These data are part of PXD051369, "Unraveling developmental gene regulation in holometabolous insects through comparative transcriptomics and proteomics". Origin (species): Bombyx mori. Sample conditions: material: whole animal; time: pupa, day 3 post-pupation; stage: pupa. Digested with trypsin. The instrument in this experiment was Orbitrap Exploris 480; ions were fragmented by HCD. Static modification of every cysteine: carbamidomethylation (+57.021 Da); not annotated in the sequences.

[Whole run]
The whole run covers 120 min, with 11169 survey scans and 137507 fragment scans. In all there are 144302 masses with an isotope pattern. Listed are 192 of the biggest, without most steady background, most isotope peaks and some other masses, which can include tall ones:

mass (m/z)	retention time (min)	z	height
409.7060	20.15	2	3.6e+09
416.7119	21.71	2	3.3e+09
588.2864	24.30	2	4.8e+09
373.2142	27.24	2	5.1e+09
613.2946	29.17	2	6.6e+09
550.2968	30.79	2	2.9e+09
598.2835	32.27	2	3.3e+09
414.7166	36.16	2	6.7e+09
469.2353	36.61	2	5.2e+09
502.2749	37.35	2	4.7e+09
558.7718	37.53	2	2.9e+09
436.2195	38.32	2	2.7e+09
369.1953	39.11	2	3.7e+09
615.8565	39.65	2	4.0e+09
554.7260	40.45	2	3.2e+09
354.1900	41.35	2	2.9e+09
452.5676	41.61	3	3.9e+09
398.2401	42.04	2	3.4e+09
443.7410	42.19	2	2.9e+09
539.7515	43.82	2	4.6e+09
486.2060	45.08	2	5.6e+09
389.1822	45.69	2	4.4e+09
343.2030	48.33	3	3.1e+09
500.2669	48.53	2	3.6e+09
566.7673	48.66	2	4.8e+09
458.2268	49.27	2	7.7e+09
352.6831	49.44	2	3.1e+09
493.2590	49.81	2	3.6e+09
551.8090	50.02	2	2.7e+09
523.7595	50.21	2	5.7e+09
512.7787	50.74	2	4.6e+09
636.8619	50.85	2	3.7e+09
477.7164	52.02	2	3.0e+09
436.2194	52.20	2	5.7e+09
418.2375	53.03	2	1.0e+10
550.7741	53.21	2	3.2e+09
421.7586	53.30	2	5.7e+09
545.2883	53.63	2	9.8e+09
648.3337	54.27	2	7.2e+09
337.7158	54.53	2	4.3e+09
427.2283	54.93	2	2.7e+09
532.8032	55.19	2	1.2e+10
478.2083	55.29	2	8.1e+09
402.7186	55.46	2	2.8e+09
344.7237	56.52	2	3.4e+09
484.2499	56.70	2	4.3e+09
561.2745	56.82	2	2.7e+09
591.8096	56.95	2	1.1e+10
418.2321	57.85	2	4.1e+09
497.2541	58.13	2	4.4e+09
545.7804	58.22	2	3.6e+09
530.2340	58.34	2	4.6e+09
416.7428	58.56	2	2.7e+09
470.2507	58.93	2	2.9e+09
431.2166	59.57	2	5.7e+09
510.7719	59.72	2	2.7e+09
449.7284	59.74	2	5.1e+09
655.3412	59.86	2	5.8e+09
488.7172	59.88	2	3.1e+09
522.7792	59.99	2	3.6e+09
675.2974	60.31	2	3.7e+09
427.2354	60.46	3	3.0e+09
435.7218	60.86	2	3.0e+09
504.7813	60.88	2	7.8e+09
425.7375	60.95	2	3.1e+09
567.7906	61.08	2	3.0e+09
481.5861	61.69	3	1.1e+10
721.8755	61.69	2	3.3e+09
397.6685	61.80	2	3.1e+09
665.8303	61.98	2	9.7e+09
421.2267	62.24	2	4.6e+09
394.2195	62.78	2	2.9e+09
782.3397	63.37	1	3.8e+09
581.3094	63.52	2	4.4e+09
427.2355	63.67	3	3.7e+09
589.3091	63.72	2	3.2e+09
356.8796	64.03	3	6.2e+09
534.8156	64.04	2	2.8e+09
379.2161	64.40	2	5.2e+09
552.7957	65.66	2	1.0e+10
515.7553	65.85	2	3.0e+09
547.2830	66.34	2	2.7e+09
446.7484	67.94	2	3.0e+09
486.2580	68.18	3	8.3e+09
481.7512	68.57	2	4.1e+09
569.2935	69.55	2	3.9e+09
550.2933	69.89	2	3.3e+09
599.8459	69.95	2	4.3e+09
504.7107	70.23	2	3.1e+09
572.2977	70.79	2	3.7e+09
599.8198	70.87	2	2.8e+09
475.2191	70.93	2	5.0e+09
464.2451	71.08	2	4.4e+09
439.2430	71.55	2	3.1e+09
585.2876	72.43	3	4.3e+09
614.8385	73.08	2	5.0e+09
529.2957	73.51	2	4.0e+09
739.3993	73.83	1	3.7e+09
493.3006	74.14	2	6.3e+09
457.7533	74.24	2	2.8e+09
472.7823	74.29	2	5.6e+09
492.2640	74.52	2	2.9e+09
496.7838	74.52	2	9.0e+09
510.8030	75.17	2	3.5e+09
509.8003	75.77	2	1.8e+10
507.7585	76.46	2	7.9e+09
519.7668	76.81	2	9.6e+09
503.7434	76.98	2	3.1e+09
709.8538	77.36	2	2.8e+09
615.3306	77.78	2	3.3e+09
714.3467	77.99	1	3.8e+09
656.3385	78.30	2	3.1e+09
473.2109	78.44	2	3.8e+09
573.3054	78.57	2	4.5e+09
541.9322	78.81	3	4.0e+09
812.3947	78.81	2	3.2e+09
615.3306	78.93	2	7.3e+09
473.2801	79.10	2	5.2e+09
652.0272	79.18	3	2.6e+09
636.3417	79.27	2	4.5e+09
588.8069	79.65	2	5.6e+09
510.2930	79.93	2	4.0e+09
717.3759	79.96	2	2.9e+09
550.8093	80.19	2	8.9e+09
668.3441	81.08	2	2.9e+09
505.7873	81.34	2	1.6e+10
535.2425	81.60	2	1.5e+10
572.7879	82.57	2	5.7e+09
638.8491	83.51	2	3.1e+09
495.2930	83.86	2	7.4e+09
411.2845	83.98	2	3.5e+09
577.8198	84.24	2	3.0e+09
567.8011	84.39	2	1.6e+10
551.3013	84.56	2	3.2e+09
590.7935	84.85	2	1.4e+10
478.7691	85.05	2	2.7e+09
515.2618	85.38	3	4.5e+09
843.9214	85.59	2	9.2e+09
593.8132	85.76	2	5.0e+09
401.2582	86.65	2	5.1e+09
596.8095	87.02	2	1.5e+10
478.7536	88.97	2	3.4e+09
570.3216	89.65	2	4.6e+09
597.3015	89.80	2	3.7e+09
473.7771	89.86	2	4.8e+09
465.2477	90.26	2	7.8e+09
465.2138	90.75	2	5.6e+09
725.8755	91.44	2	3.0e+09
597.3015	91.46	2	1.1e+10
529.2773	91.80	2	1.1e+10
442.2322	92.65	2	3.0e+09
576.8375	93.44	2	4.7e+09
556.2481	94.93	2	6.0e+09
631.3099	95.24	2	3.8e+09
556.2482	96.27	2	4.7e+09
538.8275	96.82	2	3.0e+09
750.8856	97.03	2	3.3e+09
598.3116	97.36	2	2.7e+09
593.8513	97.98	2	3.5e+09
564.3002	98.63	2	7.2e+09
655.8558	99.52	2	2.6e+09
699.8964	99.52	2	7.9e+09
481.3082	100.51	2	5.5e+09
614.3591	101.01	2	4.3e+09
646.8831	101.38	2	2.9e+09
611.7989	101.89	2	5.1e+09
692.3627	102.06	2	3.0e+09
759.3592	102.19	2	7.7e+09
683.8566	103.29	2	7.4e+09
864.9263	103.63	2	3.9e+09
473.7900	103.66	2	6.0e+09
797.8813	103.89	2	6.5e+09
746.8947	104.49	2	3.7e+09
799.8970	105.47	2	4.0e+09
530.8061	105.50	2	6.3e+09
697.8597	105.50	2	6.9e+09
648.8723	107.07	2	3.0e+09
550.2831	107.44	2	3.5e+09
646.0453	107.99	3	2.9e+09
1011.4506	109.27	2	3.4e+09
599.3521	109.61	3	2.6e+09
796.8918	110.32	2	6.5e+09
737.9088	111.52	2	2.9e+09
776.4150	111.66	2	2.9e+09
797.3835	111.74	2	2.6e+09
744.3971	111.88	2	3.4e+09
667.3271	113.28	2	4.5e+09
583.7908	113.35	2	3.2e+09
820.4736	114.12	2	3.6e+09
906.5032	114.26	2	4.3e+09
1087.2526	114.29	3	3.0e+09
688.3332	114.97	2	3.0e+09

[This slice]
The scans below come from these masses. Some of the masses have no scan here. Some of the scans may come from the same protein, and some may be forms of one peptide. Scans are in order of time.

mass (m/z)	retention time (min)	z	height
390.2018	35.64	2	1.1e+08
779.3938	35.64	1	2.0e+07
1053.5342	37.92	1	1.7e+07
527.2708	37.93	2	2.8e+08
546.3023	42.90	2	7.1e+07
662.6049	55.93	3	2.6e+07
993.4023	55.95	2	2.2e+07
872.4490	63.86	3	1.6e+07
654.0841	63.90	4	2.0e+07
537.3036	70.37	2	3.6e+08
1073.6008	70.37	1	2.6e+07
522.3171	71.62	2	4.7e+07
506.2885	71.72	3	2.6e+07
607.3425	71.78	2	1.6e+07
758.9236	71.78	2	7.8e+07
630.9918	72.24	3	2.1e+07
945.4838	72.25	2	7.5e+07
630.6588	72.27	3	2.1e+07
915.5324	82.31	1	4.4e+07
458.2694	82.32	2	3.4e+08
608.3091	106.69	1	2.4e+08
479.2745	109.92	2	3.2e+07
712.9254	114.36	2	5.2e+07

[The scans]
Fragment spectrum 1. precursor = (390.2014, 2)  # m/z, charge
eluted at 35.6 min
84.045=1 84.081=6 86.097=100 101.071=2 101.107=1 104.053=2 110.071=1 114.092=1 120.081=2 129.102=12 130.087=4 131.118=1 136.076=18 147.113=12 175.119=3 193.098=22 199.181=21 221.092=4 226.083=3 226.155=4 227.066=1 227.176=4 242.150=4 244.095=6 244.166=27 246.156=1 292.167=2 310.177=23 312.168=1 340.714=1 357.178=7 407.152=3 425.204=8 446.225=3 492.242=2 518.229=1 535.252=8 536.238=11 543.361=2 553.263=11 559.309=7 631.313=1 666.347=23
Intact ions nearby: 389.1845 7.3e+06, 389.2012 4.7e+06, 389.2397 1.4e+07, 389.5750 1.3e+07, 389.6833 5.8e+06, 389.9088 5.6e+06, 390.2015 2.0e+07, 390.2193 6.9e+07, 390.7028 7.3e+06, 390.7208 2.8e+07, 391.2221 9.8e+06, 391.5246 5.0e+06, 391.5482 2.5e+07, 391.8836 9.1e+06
Assignment: GYLSDPK
Probability correct: 95%
Ion assignments: {"immonium L/I": 86.097, "y2": 244.166, "a2": 193.098, "immonium Y": 136.076, "y1": 147.113, "y1-H2O": 129.102, "b5": 536.238, "y5": 559.309, "immonium K-NH3": 84.081, "b2": 221.092, "y1-NH3": 130.087, "y2-H2O": 226.155, "y4": 446.225, "immonium K": 101.107, "b5-H2O": 518.229}

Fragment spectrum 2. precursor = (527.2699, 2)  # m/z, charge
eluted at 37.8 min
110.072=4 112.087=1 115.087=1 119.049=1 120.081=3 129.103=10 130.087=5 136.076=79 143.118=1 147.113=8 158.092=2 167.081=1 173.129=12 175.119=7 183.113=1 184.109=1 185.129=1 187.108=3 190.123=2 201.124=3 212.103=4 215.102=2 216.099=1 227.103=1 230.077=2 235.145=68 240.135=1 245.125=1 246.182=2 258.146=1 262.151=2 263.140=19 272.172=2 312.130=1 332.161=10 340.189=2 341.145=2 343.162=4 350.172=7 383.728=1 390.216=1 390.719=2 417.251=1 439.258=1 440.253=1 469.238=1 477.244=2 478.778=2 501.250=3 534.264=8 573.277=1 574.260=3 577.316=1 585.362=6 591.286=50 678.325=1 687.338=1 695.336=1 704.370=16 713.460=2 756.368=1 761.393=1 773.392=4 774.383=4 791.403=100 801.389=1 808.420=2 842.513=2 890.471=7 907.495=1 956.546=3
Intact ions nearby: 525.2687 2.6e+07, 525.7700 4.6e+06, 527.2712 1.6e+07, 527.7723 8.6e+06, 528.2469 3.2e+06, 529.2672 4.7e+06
Assignment: YVSLGGSQSR
Probability correct: 99%
Ion assignments: {"y8": 791.403, "immonium Y": 136.076, "a2": 235.145, "y6": 591.286, "b2": 263.140, "y7": 704.370, "int SL-CO": 173.129, "b3-H2O": 332.161, "y5": 534.264, "y1": 175.119, "b3": 350.172, "y9": 890.471, "y8-H2O": 773.392, "b8-H2O": 774.383, "int SL": 201.124, "int VS": 187.108, "y6-NH3": 574.260, "y4": 477.244, "y2": 262.151, "y1-NH3": 158.092, "int SQ": 216.099, "y6-H2O": 573.277, "int SL-H2O": 183.113, "int SLG": 258.146, "int SLG-H2O": 240.135, "immonium R-NH3": 112.087, "y7-NH3": 687.338}

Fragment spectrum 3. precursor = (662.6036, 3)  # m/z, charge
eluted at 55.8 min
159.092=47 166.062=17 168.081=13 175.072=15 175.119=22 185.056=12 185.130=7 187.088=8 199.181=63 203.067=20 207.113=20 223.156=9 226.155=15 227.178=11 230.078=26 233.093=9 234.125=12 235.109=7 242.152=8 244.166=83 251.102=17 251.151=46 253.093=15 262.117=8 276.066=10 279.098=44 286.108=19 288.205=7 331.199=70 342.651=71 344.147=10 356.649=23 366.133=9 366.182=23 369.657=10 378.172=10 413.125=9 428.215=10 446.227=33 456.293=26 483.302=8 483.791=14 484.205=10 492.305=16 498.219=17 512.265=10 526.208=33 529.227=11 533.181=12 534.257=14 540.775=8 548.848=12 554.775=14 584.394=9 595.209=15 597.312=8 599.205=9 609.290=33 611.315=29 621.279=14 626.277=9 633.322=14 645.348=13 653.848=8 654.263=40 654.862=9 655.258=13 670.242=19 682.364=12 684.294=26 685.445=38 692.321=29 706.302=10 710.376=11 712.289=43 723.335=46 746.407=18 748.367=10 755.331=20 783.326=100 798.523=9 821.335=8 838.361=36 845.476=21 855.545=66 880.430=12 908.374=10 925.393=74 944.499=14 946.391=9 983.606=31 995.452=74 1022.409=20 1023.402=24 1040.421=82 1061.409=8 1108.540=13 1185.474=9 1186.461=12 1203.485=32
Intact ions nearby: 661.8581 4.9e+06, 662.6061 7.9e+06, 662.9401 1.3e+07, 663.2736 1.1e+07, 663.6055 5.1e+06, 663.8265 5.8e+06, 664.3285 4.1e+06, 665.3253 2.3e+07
Assignment: IHDCWAYDSDNYDSPK
Probability correct: 99%
Ion assignments: {"b6": 783.326, "y2": 244.166, "y9": 1040.421, "y8": 925.393, "y3": 331.199, "immonium W": 159.092, "y6": 723.335, "b2": 251.151, "int YD": 279.098, "b5": 712.289, "y7": 838.361, "y5": 609.290, "b4": 526.208, "y4": 446.227, "y10": 1203.485, "a5": 684.294, "int DN": 230.078, "y9-NH3": 1023.402, "b3": 366.182, "b5++": 356.649, "a6": 755.331, "y9-H2O": 1022.409, "int AY-CO": 207.113, "int DS": 203.067, "int YD-CO": 251.102, "y2-H2O": 226.155, "int DS-CO": 175.072, "int HD": 253.093, "int DS-H2O": 185.056, "y10-NH3": 1186.461, "int DCWA": 533.181, "y4-H2O": 428.215, "y8-NH3": 908.374, "int DC": 276.066, "y6-NH3": 706.302, "int HDC": 413.125, "y10-H2O": 1185.474, "a2": 223.156, "int YDS": 366.133, "int HDCW": 599.205, "b7": 946.391, "b8": 1061.409, "y7-NH3": 821.335, "int AY": 235.109}

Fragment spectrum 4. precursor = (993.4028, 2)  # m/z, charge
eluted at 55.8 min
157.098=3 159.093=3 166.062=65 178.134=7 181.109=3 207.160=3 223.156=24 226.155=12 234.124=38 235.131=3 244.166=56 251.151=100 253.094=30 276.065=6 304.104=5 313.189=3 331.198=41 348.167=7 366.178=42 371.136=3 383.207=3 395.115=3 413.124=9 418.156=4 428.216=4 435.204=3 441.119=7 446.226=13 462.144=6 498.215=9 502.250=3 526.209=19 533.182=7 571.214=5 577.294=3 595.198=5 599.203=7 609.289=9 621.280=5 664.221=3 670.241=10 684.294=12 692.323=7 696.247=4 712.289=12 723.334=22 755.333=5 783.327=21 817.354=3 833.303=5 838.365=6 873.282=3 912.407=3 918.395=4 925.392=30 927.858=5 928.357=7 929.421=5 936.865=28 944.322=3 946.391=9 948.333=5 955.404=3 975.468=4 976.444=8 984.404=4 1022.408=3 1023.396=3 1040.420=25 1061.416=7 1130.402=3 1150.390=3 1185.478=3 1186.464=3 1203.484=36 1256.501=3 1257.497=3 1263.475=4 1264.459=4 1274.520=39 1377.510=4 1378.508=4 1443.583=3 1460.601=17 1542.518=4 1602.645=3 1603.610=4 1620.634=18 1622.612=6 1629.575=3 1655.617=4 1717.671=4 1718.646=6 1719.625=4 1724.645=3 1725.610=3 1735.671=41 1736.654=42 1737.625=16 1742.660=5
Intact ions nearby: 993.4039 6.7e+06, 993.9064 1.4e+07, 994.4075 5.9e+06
The same neutral mass as scan 3, at another charge and at about the same time. Shared peaks include that scan's y3, y4, y5, y6, y7, y8, y9 and y10.
Assignment: IHDCWAYDSDNYDSPK
Probability correct: 99%
Ion assignments: {"b2": 251.151, "y2": 244.166, "b3": 366.178, "y3": 331.198, "y14": 1735.671, "y11": 1274.520, "y10": 1203.484, "int HD": 253.094, "y8": 925.392, "y15++": 936.865, "y9": 1040.420, "a2": 223.156, "y6": 723.334, "b6": 783.327, "b4": 526.209, "y13": 1620.634, "y12": 1460.601, "y4": 446.226, "a5": 684.294, "b5": 712.289, "y2-H2O": 226.155, "y5": 609.289, "b7": 946.391, "a4": 498.215, "int HDC": 413.124, "b8": 1061.416, "int DCWA": 533.182, "int HDCW": 599.203, "y15-NH3++": 928.357, "b3-H2O": 348.167, "int DC": 276.065, "int DCW": 462.144, "y7": 838.365, "y14-NH3": 1718.646, "y15-H2O++": 927.858, "a6": 755.333, "b13": 1655.617, "b10": 1263.475, "y13-NH3": 1603.610, "int CWA": 418.156, "b11 isotope": 1378.508, "y4-H2O": 428.216, "a7": 918.395, "b11": 1377.510, "precursor-H2O++": 984.404, "y11-NH3": 1257.497, "immonium W": 159.093, "b14-NH3": 1725.610, "y10-H2O": 1185.478, "y9-NH3": 1023.396, "y10-NH3": 1186.464, "y9-H2O": 1022.408, "y12-NH3": 1443.583, "b14-H2O": 1724.645, "y3-H2O": 313.189, "y11-H2O": 1256.501}

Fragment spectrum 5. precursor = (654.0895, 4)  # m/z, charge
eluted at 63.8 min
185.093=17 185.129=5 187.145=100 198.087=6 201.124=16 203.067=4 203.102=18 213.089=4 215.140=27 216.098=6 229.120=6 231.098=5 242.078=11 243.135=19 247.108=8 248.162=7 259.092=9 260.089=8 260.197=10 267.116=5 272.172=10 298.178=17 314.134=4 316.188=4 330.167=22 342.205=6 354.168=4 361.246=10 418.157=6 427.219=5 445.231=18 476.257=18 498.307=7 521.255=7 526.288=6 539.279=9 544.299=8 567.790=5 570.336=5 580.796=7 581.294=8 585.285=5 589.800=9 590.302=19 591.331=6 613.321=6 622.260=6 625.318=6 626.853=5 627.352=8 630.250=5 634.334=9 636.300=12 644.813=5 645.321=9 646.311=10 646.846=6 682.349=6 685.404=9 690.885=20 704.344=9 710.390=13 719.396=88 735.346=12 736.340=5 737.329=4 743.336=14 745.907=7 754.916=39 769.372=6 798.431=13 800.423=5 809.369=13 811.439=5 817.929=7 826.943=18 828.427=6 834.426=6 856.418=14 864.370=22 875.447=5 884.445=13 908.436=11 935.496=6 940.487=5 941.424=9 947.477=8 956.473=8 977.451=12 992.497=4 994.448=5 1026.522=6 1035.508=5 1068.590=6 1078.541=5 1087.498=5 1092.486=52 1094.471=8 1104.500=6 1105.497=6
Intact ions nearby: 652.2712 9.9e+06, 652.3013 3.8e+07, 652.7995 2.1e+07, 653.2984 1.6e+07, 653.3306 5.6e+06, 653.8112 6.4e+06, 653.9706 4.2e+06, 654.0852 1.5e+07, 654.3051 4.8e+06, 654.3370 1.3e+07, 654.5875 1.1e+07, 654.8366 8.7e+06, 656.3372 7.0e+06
Assignment: TTLEVSAGSDGSAGAGALAVRDEHTLK
Probability correct: 90%
Ion assignments: {"y14++": 719.396, "y15++": 754.916, "y13++": 690.885, "b2": 203.102, "b4": 445.231, "y17++": 826.943, "b2-H2O": 185.093, "b3-H2O": 298.178, "y16++": 798.431, "y18++": 884.445, "y14-H2O++": 710.390, "int GSD-H2O": 242.078, "y3": 361.246, "y2": 260.197, "y20++": 956.473, "y5": 627.352, "y20-H2O++": 947.477, "int GSD": 260.089, "b5": 544.299, "y4": 498.307, "y17-H2O++": 817.929, "y15-H2O++": 745.907, "int SAG": 216.098, "b12": 1105.497, "y12-NH3++": 646.846, "y22-H2O++": 1026.522, "y9": 1068.590, "int LEV": 342.205, "b5-H2O": 526.288, "b6-H2O": 613.321, "int SAG-H2O": 198.087, "y10++": 591.331, "y18-H2O++": 875.447, "y22++": 1035.508, "y11++": 626.853, "b4-H2O": 427.219, "b12-H2O": 1087.498, "b3": 316.188}

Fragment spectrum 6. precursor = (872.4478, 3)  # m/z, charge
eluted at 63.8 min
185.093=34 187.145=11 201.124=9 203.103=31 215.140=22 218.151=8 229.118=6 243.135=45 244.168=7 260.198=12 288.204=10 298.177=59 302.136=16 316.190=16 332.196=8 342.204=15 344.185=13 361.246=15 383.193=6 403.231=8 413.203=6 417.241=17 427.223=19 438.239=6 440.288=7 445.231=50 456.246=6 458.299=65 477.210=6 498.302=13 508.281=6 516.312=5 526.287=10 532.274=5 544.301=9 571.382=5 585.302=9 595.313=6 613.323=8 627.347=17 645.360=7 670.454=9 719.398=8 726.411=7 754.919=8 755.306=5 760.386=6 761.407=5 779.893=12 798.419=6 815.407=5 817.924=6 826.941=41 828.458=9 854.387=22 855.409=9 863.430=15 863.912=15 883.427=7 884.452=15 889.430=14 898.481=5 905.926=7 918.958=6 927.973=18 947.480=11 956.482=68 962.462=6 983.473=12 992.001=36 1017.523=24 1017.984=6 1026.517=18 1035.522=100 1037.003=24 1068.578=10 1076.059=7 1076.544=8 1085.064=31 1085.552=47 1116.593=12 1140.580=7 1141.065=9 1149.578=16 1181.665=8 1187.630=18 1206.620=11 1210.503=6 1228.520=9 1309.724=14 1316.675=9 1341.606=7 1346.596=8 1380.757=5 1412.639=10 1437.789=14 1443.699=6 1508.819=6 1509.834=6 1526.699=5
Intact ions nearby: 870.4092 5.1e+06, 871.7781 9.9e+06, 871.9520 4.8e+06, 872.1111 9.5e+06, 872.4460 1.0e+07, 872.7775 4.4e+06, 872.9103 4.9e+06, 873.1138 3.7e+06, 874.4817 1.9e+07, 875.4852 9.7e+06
Assignment: TTLEVSAGSDGSAGAGALAVRDEHTLK via the M+2 peak
Probability correct: 99%
Ion assignments: {"y22++": 1035.522, "y20++": 956.482, "b3-H2O": 298.177, "b4": 445.231, "int LE": 243.135, "y17++": 826.941, "y21++": 992.001, "b2-H2O": 185.093, "y23++": 1085.064, "b2": 203.103, "int TL": 215.140, "b4-H2O": 427.223, "y22-H2O++": 1026.517, "y19++": 927.973, "y5": 627.347, "y24++": 1149.578, "b3": 316.190, "y3": 361.246, "int LEV": 342.204, "y18++": 884.452, "y14": 1437.789, "y12": 1309.724, "int TLE": 344.185, "y4": 498.302, "y2": 260.198, "y21-NH3++": 983.473, "y20-H2O++": 947.480, "int TL-CO": 187.145, "y9": 1068.578, "b5-H2O": 526.287, "int EV-CO": 201.124, "y24-NH3++": 1141.065, "b5": 544.301, "y23-NH3++": 1076.544, "b6-H2O": 613.323, "y15++": 754.919, "y14++": 719.398, "y10": 1181.665, "y24-H2O++": 1140.580, "y23-H2O++": 1076.059, "y16++": 798.419, "int EV": 229.118, "y15 isotope": 1509.834, "y15": 1508.819, "y19-H2O++": 918.958, "y17-H2O++": 817.924, "y13": 1380.757, "y7": 898.481}

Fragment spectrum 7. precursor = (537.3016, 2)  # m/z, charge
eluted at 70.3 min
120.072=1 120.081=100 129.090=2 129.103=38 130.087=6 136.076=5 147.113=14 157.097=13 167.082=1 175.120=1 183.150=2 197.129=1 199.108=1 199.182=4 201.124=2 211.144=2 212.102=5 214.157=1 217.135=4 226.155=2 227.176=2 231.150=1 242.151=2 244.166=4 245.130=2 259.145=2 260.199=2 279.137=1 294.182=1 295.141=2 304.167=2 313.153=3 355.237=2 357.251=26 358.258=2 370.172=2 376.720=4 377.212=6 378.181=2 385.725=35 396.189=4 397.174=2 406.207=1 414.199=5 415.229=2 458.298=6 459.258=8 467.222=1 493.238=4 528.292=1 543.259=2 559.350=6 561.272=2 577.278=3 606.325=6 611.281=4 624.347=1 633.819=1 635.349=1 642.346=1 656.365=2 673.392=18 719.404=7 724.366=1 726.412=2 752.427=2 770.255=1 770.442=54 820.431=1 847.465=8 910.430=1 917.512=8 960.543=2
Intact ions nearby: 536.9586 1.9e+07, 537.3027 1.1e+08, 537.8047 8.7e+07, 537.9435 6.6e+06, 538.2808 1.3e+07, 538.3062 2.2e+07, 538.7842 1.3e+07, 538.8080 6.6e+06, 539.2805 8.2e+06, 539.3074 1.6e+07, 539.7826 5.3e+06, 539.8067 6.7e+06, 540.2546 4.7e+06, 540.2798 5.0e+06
Assignment: GVFPNTTPLK
Probability correct: 99%
Ion assignments: {"immonium F": 120.081, "y7": 770.442, "a2": 129.103, "y7++": 385.725, "y3": 357.251, "y6": 673.392, "y1": 147.113, "b2": 157.097, "y8": 917.512, "y8++": 459.258, "y5": 559.350, "y7-NH3++": 377.212, "y4": 458.298, "y1-NH3": 130.087, "int PNTT": 414.199, "int PN": 212.102, "y7-H2O++": 376.720, "int FP-CO": 217.135, "int PNT": 313.153, "int PL": 211.144, "y7-H2O": 752.427, "int FP": 245.130, "y2": 260.199, "int PL-CO": 183.150, "int PNT-H2O": 295.141, "y6-NH3": 656.365, "b3": 304.167, "int TP": 199.108}
Probable co-eluting peptide: ILQLISSGSR, 2+, precursor 537.32. Ions: y1 175.120, b2 227.176, b3 355.237, y4 406.207, y5 493.238, y6 606.325, y7 719.404, y8 847.465, y9 960.543

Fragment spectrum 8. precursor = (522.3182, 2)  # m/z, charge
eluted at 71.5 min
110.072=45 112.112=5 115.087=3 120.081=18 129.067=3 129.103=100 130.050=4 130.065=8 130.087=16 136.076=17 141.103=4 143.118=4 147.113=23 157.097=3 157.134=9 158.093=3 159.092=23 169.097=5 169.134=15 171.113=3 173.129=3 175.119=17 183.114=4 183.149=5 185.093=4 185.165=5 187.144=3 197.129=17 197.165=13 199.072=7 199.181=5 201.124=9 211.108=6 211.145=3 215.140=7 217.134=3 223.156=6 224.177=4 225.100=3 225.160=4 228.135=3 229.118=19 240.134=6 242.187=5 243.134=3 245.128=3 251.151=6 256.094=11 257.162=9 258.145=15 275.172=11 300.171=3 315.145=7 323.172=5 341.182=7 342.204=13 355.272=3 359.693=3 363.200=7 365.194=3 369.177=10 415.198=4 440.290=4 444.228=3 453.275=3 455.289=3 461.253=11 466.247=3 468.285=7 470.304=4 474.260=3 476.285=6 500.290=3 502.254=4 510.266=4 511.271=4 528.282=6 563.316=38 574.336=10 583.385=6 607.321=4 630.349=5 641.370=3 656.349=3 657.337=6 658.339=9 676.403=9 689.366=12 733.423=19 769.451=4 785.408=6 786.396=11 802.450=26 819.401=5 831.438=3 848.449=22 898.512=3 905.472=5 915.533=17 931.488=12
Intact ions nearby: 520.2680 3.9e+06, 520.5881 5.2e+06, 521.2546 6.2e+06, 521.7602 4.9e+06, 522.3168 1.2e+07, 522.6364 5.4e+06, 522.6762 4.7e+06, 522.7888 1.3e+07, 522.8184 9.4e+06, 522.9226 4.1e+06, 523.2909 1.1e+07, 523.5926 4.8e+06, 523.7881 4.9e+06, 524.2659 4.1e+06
Assignment: KLIDLWQK
Probability correct: 99%
Ion assignments: {"y1-H2O": 129.103, "y6": 802.450, "y1": 147.113, "immonium W": 159.092, "y7": 915.533, "y1-NH3": 130.087, "y2-NH3": 258.145, "int LID": 342.204, "y5": 689.366, "y2": 275.172, "y3": 461.253, "y4": 574.336, "y2-H2O": 257.162, "b5": 583.385, "int IDLW": 528.282, "b2": 242.187, "int DLW": 415.198, "b2-H2O": 224.177, "b2-NH3": 225.160, "y7-NH3": 898.512, "b3": 355.272, "y3-NH3": 444.228, "int LIDL": 455.289, "b4-NH3": 453.275}

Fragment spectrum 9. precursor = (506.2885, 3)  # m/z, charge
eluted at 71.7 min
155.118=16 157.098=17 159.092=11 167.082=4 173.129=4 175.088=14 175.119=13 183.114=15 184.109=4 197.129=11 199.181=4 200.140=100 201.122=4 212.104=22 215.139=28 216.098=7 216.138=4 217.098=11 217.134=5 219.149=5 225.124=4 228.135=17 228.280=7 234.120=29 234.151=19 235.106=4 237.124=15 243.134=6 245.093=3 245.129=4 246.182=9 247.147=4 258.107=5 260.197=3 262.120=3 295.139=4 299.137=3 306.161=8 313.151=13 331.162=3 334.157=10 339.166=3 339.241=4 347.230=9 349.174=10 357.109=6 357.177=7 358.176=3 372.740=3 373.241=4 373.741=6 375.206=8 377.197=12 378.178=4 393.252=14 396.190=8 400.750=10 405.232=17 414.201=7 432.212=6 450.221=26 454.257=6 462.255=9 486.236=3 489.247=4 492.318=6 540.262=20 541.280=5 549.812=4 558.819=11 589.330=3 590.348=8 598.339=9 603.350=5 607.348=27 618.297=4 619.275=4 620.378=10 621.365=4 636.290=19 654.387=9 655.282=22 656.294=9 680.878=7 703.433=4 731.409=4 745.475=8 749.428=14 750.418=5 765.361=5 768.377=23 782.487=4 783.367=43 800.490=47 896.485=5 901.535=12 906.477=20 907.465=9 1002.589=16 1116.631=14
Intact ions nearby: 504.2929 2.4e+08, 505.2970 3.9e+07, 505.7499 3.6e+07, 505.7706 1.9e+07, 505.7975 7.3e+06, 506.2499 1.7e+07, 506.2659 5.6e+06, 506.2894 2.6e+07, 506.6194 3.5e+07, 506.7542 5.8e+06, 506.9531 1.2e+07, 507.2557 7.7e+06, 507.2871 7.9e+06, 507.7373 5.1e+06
Compared with scan 7, this peptide measures about 443.26 Da heavier. Shared peaks include scan 7's b2 and y2. Moved by the same mass, divided by the ion's charge: scan 7's y3 to 800.490 (y7 here), y4 to 901.535 (y8 here), y5 to 1002.589 (y9 here), y6 to 1116.631 (y10 here), y7++ to 607.348 (y11++ here).
Assignment: GVFPNTTPLKDSIK
Probability correct: 90%
Ion assignments: {"y7": 800.490, "y11++": 607.348, "y11+++": 405.232, "b2": 157.098, "y9": 1002.589, "y10": 1116.631, "y8": 901.535, "y10++": 558.819, "y7++": 400.750, "y4": 462.255, "y3": 347.230, "y11-H2O++": 598.339, "y5": 590.348, "y12++": 680.878, "y12+++": 454.257, "y6": 703.433, "y7-H2O": 782.487, "y10-H2O++": 549.812, "y2": 260.197}

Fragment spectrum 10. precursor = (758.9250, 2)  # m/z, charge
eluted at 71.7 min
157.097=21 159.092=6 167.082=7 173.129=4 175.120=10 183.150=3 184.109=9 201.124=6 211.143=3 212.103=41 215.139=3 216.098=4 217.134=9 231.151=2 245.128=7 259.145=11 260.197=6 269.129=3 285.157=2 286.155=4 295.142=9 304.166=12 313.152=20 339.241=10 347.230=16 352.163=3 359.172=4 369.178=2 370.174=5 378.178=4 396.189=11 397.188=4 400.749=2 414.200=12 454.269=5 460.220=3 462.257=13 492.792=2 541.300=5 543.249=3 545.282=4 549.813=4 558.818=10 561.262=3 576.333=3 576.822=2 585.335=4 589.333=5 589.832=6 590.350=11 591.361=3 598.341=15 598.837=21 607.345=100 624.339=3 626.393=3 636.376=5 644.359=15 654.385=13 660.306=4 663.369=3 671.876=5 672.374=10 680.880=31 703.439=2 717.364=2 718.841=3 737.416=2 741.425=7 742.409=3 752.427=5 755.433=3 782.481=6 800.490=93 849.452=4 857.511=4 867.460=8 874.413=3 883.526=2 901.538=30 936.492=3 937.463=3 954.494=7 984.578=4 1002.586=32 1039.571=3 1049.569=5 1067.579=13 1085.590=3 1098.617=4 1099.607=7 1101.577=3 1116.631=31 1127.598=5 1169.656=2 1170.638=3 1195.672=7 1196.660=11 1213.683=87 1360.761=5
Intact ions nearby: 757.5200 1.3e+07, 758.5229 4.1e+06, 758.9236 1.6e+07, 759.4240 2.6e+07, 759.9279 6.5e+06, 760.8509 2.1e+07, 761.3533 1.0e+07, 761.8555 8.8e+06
The same neutral mass as scan 9, in a different charge state and at about the same time. The peaks in common include scan 9's y7, y7++, y8, y9, y10, y10++, y11++ and y12++.
Assignment: GVFPNTTPLKDSIK
Probability correct: 99%
Ion assignments: {"y11++": 607.345, "y7": 800.490, "y11": 1213.683, "int PN": 212.103, "y9": 1002.586, "y12++": 680.880, "y10": 1116.631, "y8": 901.538, "b2": 157.097, "y11-NH3++": 598.837, "int PNT": 313.152, "y3": 347.230, "y11-H2O++": 598.341, "y4": 462.257, "int PLKDSI": 654.385, "b3": 304.166, "int PNTT": 414.200, "y11-NH3": 1196.660, "y5": 590.350, "y10++": 558.818, "int PLK": 339.241, "int PNT-H2O": 295.142, "int FP-CO": 217.134, "int PN-CO": 184.109, "y10-NH3": 1099.607, "int FP": 245.128, "y11-H2O": 1195.672, "y2": 260.197, "y7-H2O": 782.481, "int SI": 201.124, "int PLKDS": 541.300, "y12-H2O++": 671.876, "int PLKD": 454.269, "y12": 1360.761, "b3-H2O": 286.155, "int FPN": 359.172, "int NT": 216.098, "y9-H2O": 984.578, "y10-H2O": 1098.617, "int SI-CO": 173.129, "y10-H2O++": 549.813, "int PL-CO": 183.150, "int FPNT": 460.220, "int PL": 211.143, "int PNTTPL": 624.339, "y9-H2O++": 492.792, "y6": 703.439, "y7++": 400.749, "y8-H2O": 883.526, "b7": 717.364}

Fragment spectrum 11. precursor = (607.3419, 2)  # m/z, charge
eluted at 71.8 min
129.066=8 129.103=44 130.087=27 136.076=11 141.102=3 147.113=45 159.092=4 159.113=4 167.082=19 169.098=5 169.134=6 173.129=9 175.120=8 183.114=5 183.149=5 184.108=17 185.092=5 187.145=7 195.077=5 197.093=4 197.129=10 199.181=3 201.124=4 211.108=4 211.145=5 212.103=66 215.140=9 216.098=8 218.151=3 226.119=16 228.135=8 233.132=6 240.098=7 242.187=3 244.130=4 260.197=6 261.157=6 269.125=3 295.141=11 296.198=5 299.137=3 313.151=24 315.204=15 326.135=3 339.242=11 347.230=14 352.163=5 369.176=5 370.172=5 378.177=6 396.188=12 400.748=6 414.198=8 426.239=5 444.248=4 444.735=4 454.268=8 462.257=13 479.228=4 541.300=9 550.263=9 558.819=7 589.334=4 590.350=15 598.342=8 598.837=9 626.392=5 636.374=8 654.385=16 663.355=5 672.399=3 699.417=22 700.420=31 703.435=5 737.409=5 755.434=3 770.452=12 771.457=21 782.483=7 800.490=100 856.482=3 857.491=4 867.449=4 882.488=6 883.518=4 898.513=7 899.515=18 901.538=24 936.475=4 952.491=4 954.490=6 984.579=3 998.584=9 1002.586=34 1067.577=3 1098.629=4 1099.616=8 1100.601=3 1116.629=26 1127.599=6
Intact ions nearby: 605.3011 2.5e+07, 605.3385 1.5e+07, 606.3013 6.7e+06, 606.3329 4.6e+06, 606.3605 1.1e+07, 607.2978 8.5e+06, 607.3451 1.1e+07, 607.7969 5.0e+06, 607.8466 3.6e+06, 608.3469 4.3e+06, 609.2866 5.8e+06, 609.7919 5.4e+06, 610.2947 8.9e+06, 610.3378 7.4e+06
Against scan 10, the neutral mass is about 303.17 Da lighter. The two peak together, so the shorter may have broken off the longer in the ion source. The peaks in common include scan 10's y5, y6, y7, y7++, y8, y9, y10 and y10++. Shifted by that mass: scan 10's b7 to 414.198 (b4 here).
Assignment: PNTTPLKDSIK
Probability correct: 99%
Ion assignments: {"y7": 800.490, "b2": 212.103, "y1": 147.113, "y1-H2O": 129.103, "y9": 1002.586, "y1-NH3": 130.087, "y10": 1116.629, "b3": 313.151, "y8": 901.538, "a2": 184.108, "int PLKDSI": 654.385, "y5": 590.350, "y3": 347.230, "y4": 462.257, "b4-H2O": 396.188, "int PLK": 339.242, "b3-H2O": 295.141, "int SI-CO": 173.129, "precursor-NH3++": 598.837, "int PLKDS": 541.300, "int PLKD": 454.268, "precursor-H2O++": 598.342, "b4": 414.198, "int NT": 216.098, "y7-H2O": 782.483, "y10++": 558.819, "y7++": 400.748, "y2": 260.197, "b9": 954.490, "int PL": 211.145, "b2-NH3": 195.077, "int SI-H2O": 183.114, "int PL-CO": 183.149, "y6": 703.435, "int SI": 201.124, "y4-H2O": 444.248, "b9-H2O": 936.475, "y8-H2O": 883.518, "int KD": 244.130, "b10": 1067.577, "y9-H2O": 984.579, "y2-H2O": 242.187}

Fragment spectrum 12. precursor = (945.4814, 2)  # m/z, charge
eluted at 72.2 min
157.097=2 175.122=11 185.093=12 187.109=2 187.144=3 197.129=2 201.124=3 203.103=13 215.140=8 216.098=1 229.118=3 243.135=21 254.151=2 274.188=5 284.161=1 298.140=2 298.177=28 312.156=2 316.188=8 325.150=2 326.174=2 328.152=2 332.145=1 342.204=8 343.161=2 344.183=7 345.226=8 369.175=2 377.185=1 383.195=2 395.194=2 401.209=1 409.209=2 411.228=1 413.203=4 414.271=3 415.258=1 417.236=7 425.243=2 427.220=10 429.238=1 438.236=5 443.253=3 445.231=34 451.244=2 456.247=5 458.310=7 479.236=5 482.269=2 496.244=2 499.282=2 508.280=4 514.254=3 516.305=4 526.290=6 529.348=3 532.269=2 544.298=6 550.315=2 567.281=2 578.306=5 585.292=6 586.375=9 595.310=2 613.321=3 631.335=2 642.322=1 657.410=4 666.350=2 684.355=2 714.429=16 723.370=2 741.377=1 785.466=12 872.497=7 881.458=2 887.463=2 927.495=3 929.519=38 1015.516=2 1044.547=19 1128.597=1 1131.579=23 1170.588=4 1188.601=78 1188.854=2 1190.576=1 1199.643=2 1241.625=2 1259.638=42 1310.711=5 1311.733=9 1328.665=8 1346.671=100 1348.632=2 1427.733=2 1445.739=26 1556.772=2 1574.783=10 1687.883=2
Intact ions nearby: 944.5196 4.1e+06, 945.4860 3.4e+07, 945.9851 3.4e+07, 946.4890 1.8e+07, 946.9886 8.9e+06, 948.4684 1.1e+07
Against scan 5, the neutral mass is about 723.38 Da lighter. Recurring here: scan 5's b2, b3, b4 and b5.
Assignment: TTLEVSAGSDGSAGAGALAVR
Probability correct: 99%
Ion assignments: {"y16": 1346.671, "y14": 1188.601, "y15": 1259.638, "y11": 929.519, "b4": 445.231, "b3-H2O": 298.177, "y17": 1445.739, "y13": 1131.579, "int LE": 243.135, "y12": 1044.547, "y8": 714.429, "b2": 203.103, "b2-H2O": 185.093, "y9": 785.466, "y1": 175.122, "b4-H2O": 427.220, "y18": 1574.783, "y3": 345.226, "y16-H2O": 1328.665, "b3": 316.188, "int LEV": 342.204, "int TL": 215.140, "a4": 417.236, "y4": 458.310, "int TLE": 344.183, "y10": 872.497, "b5-H2O": 526.290, "b5": 544.298, "y2": 274.188, "y14-H2O": 1170.588, "y7": 657.410, "a5": 516.305, "int EV-CO": 201.124, "int TLEV": 443.253, "b6-H2O": 613.321, "int EV": 229.118, "int TL-CO": 187.144, "y5": 529.348, "b7-H2O": 684.355, "b6": 631.335, "y17-H2O": 1427.733, "y15-H2O": 1241.625, "int TLE-H2O": 326.174, "y18-H2O": 1556.772, "y17++": 723.370, "int TL-H2O": 197.129, "int VS": 187.109, "int SAG": 216.098, "int LEVS": 429.238, "b8-H2O": 741.377}

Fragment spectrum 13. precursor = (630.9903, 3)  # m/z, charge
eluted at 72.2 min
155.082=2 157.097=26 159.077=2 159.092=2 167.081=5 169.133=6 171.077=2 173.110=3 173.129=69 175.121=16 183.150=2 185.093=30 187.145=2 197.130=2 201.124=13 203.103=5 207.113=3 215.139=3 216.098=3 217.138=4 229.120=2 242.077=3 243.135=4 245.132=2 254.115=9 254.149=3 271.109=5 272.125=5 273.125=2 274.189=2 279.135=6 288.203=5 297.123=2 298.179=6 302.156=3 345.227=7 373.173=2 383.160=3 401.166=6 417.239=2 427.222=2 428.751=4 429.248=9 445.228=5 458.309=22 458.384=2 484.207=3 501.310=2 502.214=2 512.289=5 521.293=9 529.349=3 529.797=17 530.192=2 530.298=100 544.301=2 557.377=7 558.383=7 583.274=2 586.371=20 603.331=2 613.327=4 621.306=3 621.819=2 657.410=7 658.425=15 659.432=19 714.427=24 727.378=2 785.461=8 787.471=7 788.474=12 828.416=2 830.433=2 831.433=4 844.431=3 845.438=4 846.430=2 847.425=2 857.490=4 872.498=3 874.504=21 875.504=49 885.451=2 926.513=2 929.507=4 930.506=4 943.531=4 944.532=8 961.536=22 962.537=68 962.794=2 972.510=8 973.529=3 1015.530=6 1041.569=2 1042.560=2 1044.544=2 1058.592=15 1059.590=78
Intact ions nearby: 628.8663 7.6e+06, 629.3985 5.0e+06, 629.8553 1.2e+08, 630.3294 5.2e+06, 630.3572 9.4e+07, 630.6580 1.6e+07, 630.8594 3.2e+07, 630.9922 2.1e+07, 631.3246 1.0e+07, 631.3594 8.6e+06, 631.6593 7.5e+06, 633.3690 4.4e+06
Assignment: TTLEVSAGSDGSAGAGALAVR via the M+1 peak
Probability correct: 99%
Ion assignments: {"b2-H2O": 185.093, "y8": 714.427, "y4": 458.309, "y6": 586.371, "y1": 175.121, "y9": 785.461, "y7": 657.410, "y3": 345.227, "b3-H2O": 298.179, "b4": 445.228, "b2": 203.103, "b6-H2O": 613.327, "y11 isotope": 930.506, "y11": 929.507, "y5": 529.349, "y15-H2O++": 621.306, "y10": 872.498, "y19++": 844.431, "b5": 544.301, "y12": 1044.544, "a4": 417.239, "y2": 274.189, "b4-H2O": 427.222, "y15-NH3++": 621.819, "b9-H2O": 828.416, "b9": 846.430}

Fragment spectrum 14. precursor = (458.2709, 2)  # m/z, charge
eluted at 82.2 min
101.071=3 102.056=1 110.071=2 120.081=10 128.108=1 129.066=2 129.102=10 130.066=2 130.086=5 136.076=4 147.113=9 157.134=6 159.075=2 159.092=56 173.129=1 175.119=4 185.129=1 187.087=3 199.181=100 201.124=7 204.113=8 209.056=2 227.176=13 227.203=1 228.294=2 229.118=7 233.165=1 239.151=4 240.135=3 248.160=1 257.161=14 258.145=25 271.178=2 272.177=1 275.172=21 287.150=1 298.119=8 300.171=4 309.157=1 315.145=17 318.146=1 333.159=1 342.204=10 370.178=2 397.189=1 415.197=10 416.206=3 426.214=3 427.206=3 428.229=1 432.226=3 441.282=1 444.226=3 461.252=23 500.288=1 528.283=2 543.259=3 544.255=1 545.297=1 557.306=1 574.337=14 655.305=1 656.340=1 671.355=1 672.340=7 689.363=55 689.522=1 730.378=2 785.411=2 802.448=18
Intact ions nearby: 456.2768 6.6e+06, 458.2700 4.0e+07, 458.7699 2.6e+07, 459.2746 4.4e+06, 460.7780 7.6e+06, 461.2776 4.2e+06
Against scan 8, this peptide measures about 128.09 Da lighter. Recurring here: scan 8's y1, y2, y3, y4, y5 and y6. Moved by the same mass: scan 8's b3 to 227.176 (b2 here).
Assignment: LIDLWQK
Probability correct: 99%
Ion assignments: {"a2": 199.181, "immonium W": 159.092, "y5": 689.363, "y2-NH3": 258.145, "y3": 461.252, "y2": 275.172, "y6": 802.448, "int WQ": 315.145, "y2-H2O": 257.161, "y4": 574.337, "b2": 227.176, "int DLW": 415.197, "b3": 342.204, "y1-H2O": 129.102, "y1": 147.113, "int ID": 229.118, "int ID-CO": 201.124, "y5-NH3": 672.340, "y1-NH3": 130.086, "int LW": 300.171, "y3-NH3": 444.226, "immonium Q": 101.071, "int DLWQ": 543.259, "int IDLW": 528.283, "y5-H2O": 671.355, "int LW-CO": 272.177, "int LWQ": 428.229, "y4-NH3": 557.306, "int WQ-CO": 287.150}

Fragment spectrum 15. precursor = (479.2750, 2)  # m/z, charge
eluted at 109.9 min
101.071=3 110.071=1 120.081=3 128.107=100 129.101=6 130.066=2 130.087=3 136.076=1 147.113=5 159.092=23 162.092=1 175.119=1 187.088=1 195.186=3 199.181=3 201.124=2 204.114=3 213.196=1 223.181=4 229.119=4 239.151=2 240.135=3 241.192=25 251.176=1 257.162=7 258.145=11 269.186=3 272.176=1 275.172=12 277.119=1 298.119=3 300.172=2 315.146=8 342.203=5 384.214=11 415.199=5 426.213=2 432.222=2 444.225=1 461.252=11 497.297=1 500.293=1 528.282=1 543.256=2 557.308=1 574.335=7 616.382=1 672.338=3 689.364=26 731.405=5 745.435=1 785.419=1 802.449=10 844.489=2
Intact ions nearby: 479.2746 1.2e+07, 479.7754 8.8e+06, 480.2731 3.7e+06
Compared with scan 14, this peptide measures about 42.01 Da heavier. Recurring here: that scan's y1, y2, y3, y4, y5 and y6. Moved by the same mass: scan 14's b2 to 269.186, b3 to 384.214.
Assignment: (ac)-LIDLWQK
Probability correct: 90%
Ion assignments: {"a1": 128.107, "y5": 689.364, "a2": 241.192, "immonium W": 159.092, "y2": 275.172, "b3": 384.214, "y2-NH3": 258.145, "y3": 461.252, "y6": 802.449, "int WQ": 315.146, "y4": 574.335, "y2-H2O": 257.162, "int DLW": 415.199, "y1": 147.113, "int IDL": 342.203, "int ID": 229.119, "y1-NH3": 130.087, "y5-NH3": 672.338, "b2": 269.186, "immonium Q": 101.071, "int ID-CO": 201.124, "int LW": 300.172, "int DLWQ": 543.256, "int IDLW": 528.282, "b4": 497.297, "y6-NH3": 785.419, "y3-NH3": 444.225, "int LW-CO": 272.176, "y4-NH3": 557.308, "b2-H2O": 251.176}

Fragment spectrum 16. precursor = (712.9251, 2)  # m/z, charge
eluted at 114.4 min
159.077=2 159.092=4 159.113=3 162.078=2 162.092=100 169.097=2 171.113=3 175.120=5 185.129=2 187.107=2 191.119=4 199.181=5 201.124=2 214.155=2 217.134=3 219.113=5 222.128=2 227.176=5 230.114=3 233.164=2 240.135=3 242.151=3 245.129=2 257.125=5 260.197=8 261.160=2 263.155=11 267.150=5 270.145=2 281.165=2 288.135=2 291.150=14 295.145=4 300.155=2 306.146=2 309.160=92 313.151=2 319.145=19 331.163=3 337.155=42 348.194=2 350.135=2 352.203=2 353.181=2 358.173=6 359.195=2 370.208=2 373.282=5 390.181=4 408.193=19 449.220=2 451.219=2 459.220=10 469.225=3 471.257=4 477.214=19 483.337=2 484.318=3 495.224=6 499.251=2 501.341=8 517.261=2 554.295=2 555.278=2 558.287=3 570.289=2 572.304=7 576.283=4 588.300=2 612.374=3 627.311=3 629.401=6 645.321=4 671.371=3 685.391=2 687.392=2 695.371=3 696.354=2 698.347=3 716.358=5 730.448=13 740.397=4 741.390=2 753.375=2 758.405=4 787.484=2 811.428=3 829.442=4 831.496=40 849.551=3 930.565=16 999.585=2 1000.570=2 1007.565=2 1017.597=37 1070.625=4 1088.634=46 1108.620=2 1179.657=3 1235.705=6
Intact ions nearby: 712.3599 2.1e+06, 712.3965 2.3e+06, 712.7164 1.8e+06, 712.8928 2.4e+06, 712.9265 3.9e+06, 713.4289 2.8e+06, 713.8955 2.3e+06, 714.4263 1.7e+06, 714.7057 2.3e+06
Assignment: unassigned

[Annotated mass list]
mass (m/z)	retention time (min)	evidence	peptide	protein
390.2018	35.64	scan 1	GYLSDPK	ZP domain-containing protein (A0A8R2R2X4)
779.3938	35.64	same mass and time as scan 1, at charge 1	GYLSDPK	ZP domain-containing protein (A0A8R2R2X4)
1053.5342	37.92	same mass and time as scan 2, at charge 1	YVSLGGSQSR	ZP domain-containing protein (A0A8R2R2X4)
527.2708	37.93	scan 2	YVSLGGSQSR	ZP domain-containing protein (A0A8R2R2X4)
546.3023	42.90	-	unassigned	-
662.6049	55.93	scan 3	IHDCWAYDSDNYDSPK	ZP domain-containing protein (A0A8R2R2X4)
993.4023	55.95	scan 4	IHDCWAYDSDNYDSPK	ZP domain-containing protein (A0A8R2R2X4)
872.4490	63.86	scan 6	TTLEVSAGSDGSAGAGALAVRDEHTLK via the M+2 peak	ZP domain-containing protein (A0A8R2R2X4)
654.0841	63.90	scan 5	TTLEVSAGSDGSAGAGALAVRDEHTLK	ZP domain-containing protein (A0A8R2R2X4)
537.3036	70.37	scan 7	GVFPNTTPLK	ZP domain-containing protein (A0A8R2R2X4)
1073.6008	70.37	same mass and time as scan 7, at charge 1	GVFPNTTPLK	ZP domain-containing protein (A0A8R2R2X4)
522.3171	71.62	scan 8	KLIDLWQK	ZP domain-containing protein (A0A8R2R2X4)
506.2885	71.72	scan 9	GVFPNTTPLKDSIK	ZP domain-containing protein (A0A8R2R2X4)
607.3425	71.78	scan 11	PNTTPLKDSIK	ZP domain-containing protein (A0A8R2R2X4)
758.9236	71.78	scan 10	GVFPNTTPLKDSIK	ZP domain-containing protein (A0A8R2R2X4)
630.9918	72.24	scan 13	TTLEVSAGSDGSAGAGALAVR via the M+1 peak	ZP domain-containing protein (A0A8R2R2X4)
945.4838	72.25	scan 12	TTLEVSAGSDGSAGAGALAVR	ZP domain-containing protein (A0A8R2R2X4)
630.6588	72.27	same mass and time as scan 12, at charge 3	TTLEVSAGSDGSAGAGALAVR	ZP domain-containing protein (A0A8R2R2X4)
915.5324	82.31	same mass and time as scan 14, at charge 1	LIDLWQK	ZP domain-containing protein (A0A8R2R2X4)
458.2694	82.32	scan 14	LIDLWQK	ZP domain-containing protein (A0A8R2R2X4)
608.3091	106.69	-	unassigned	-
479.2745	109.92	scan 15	(ac)-LIDLWQK	ZP domain-containing protein (A0A8R2R2X4)
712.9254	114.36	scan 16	unassigned	-

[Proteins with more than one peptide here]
- Scans 1, 2, 3, 4, 5, 6, 7, 8, 9, 10, 11, 12, 13, 14 and 15: 10 peptides of ZP domain-containing protein (A0A8R2R2X4). These scans cover residues 111-117, 120-129, 178-204, 234-247, 269-284 and 301-308 of its 3895 residues.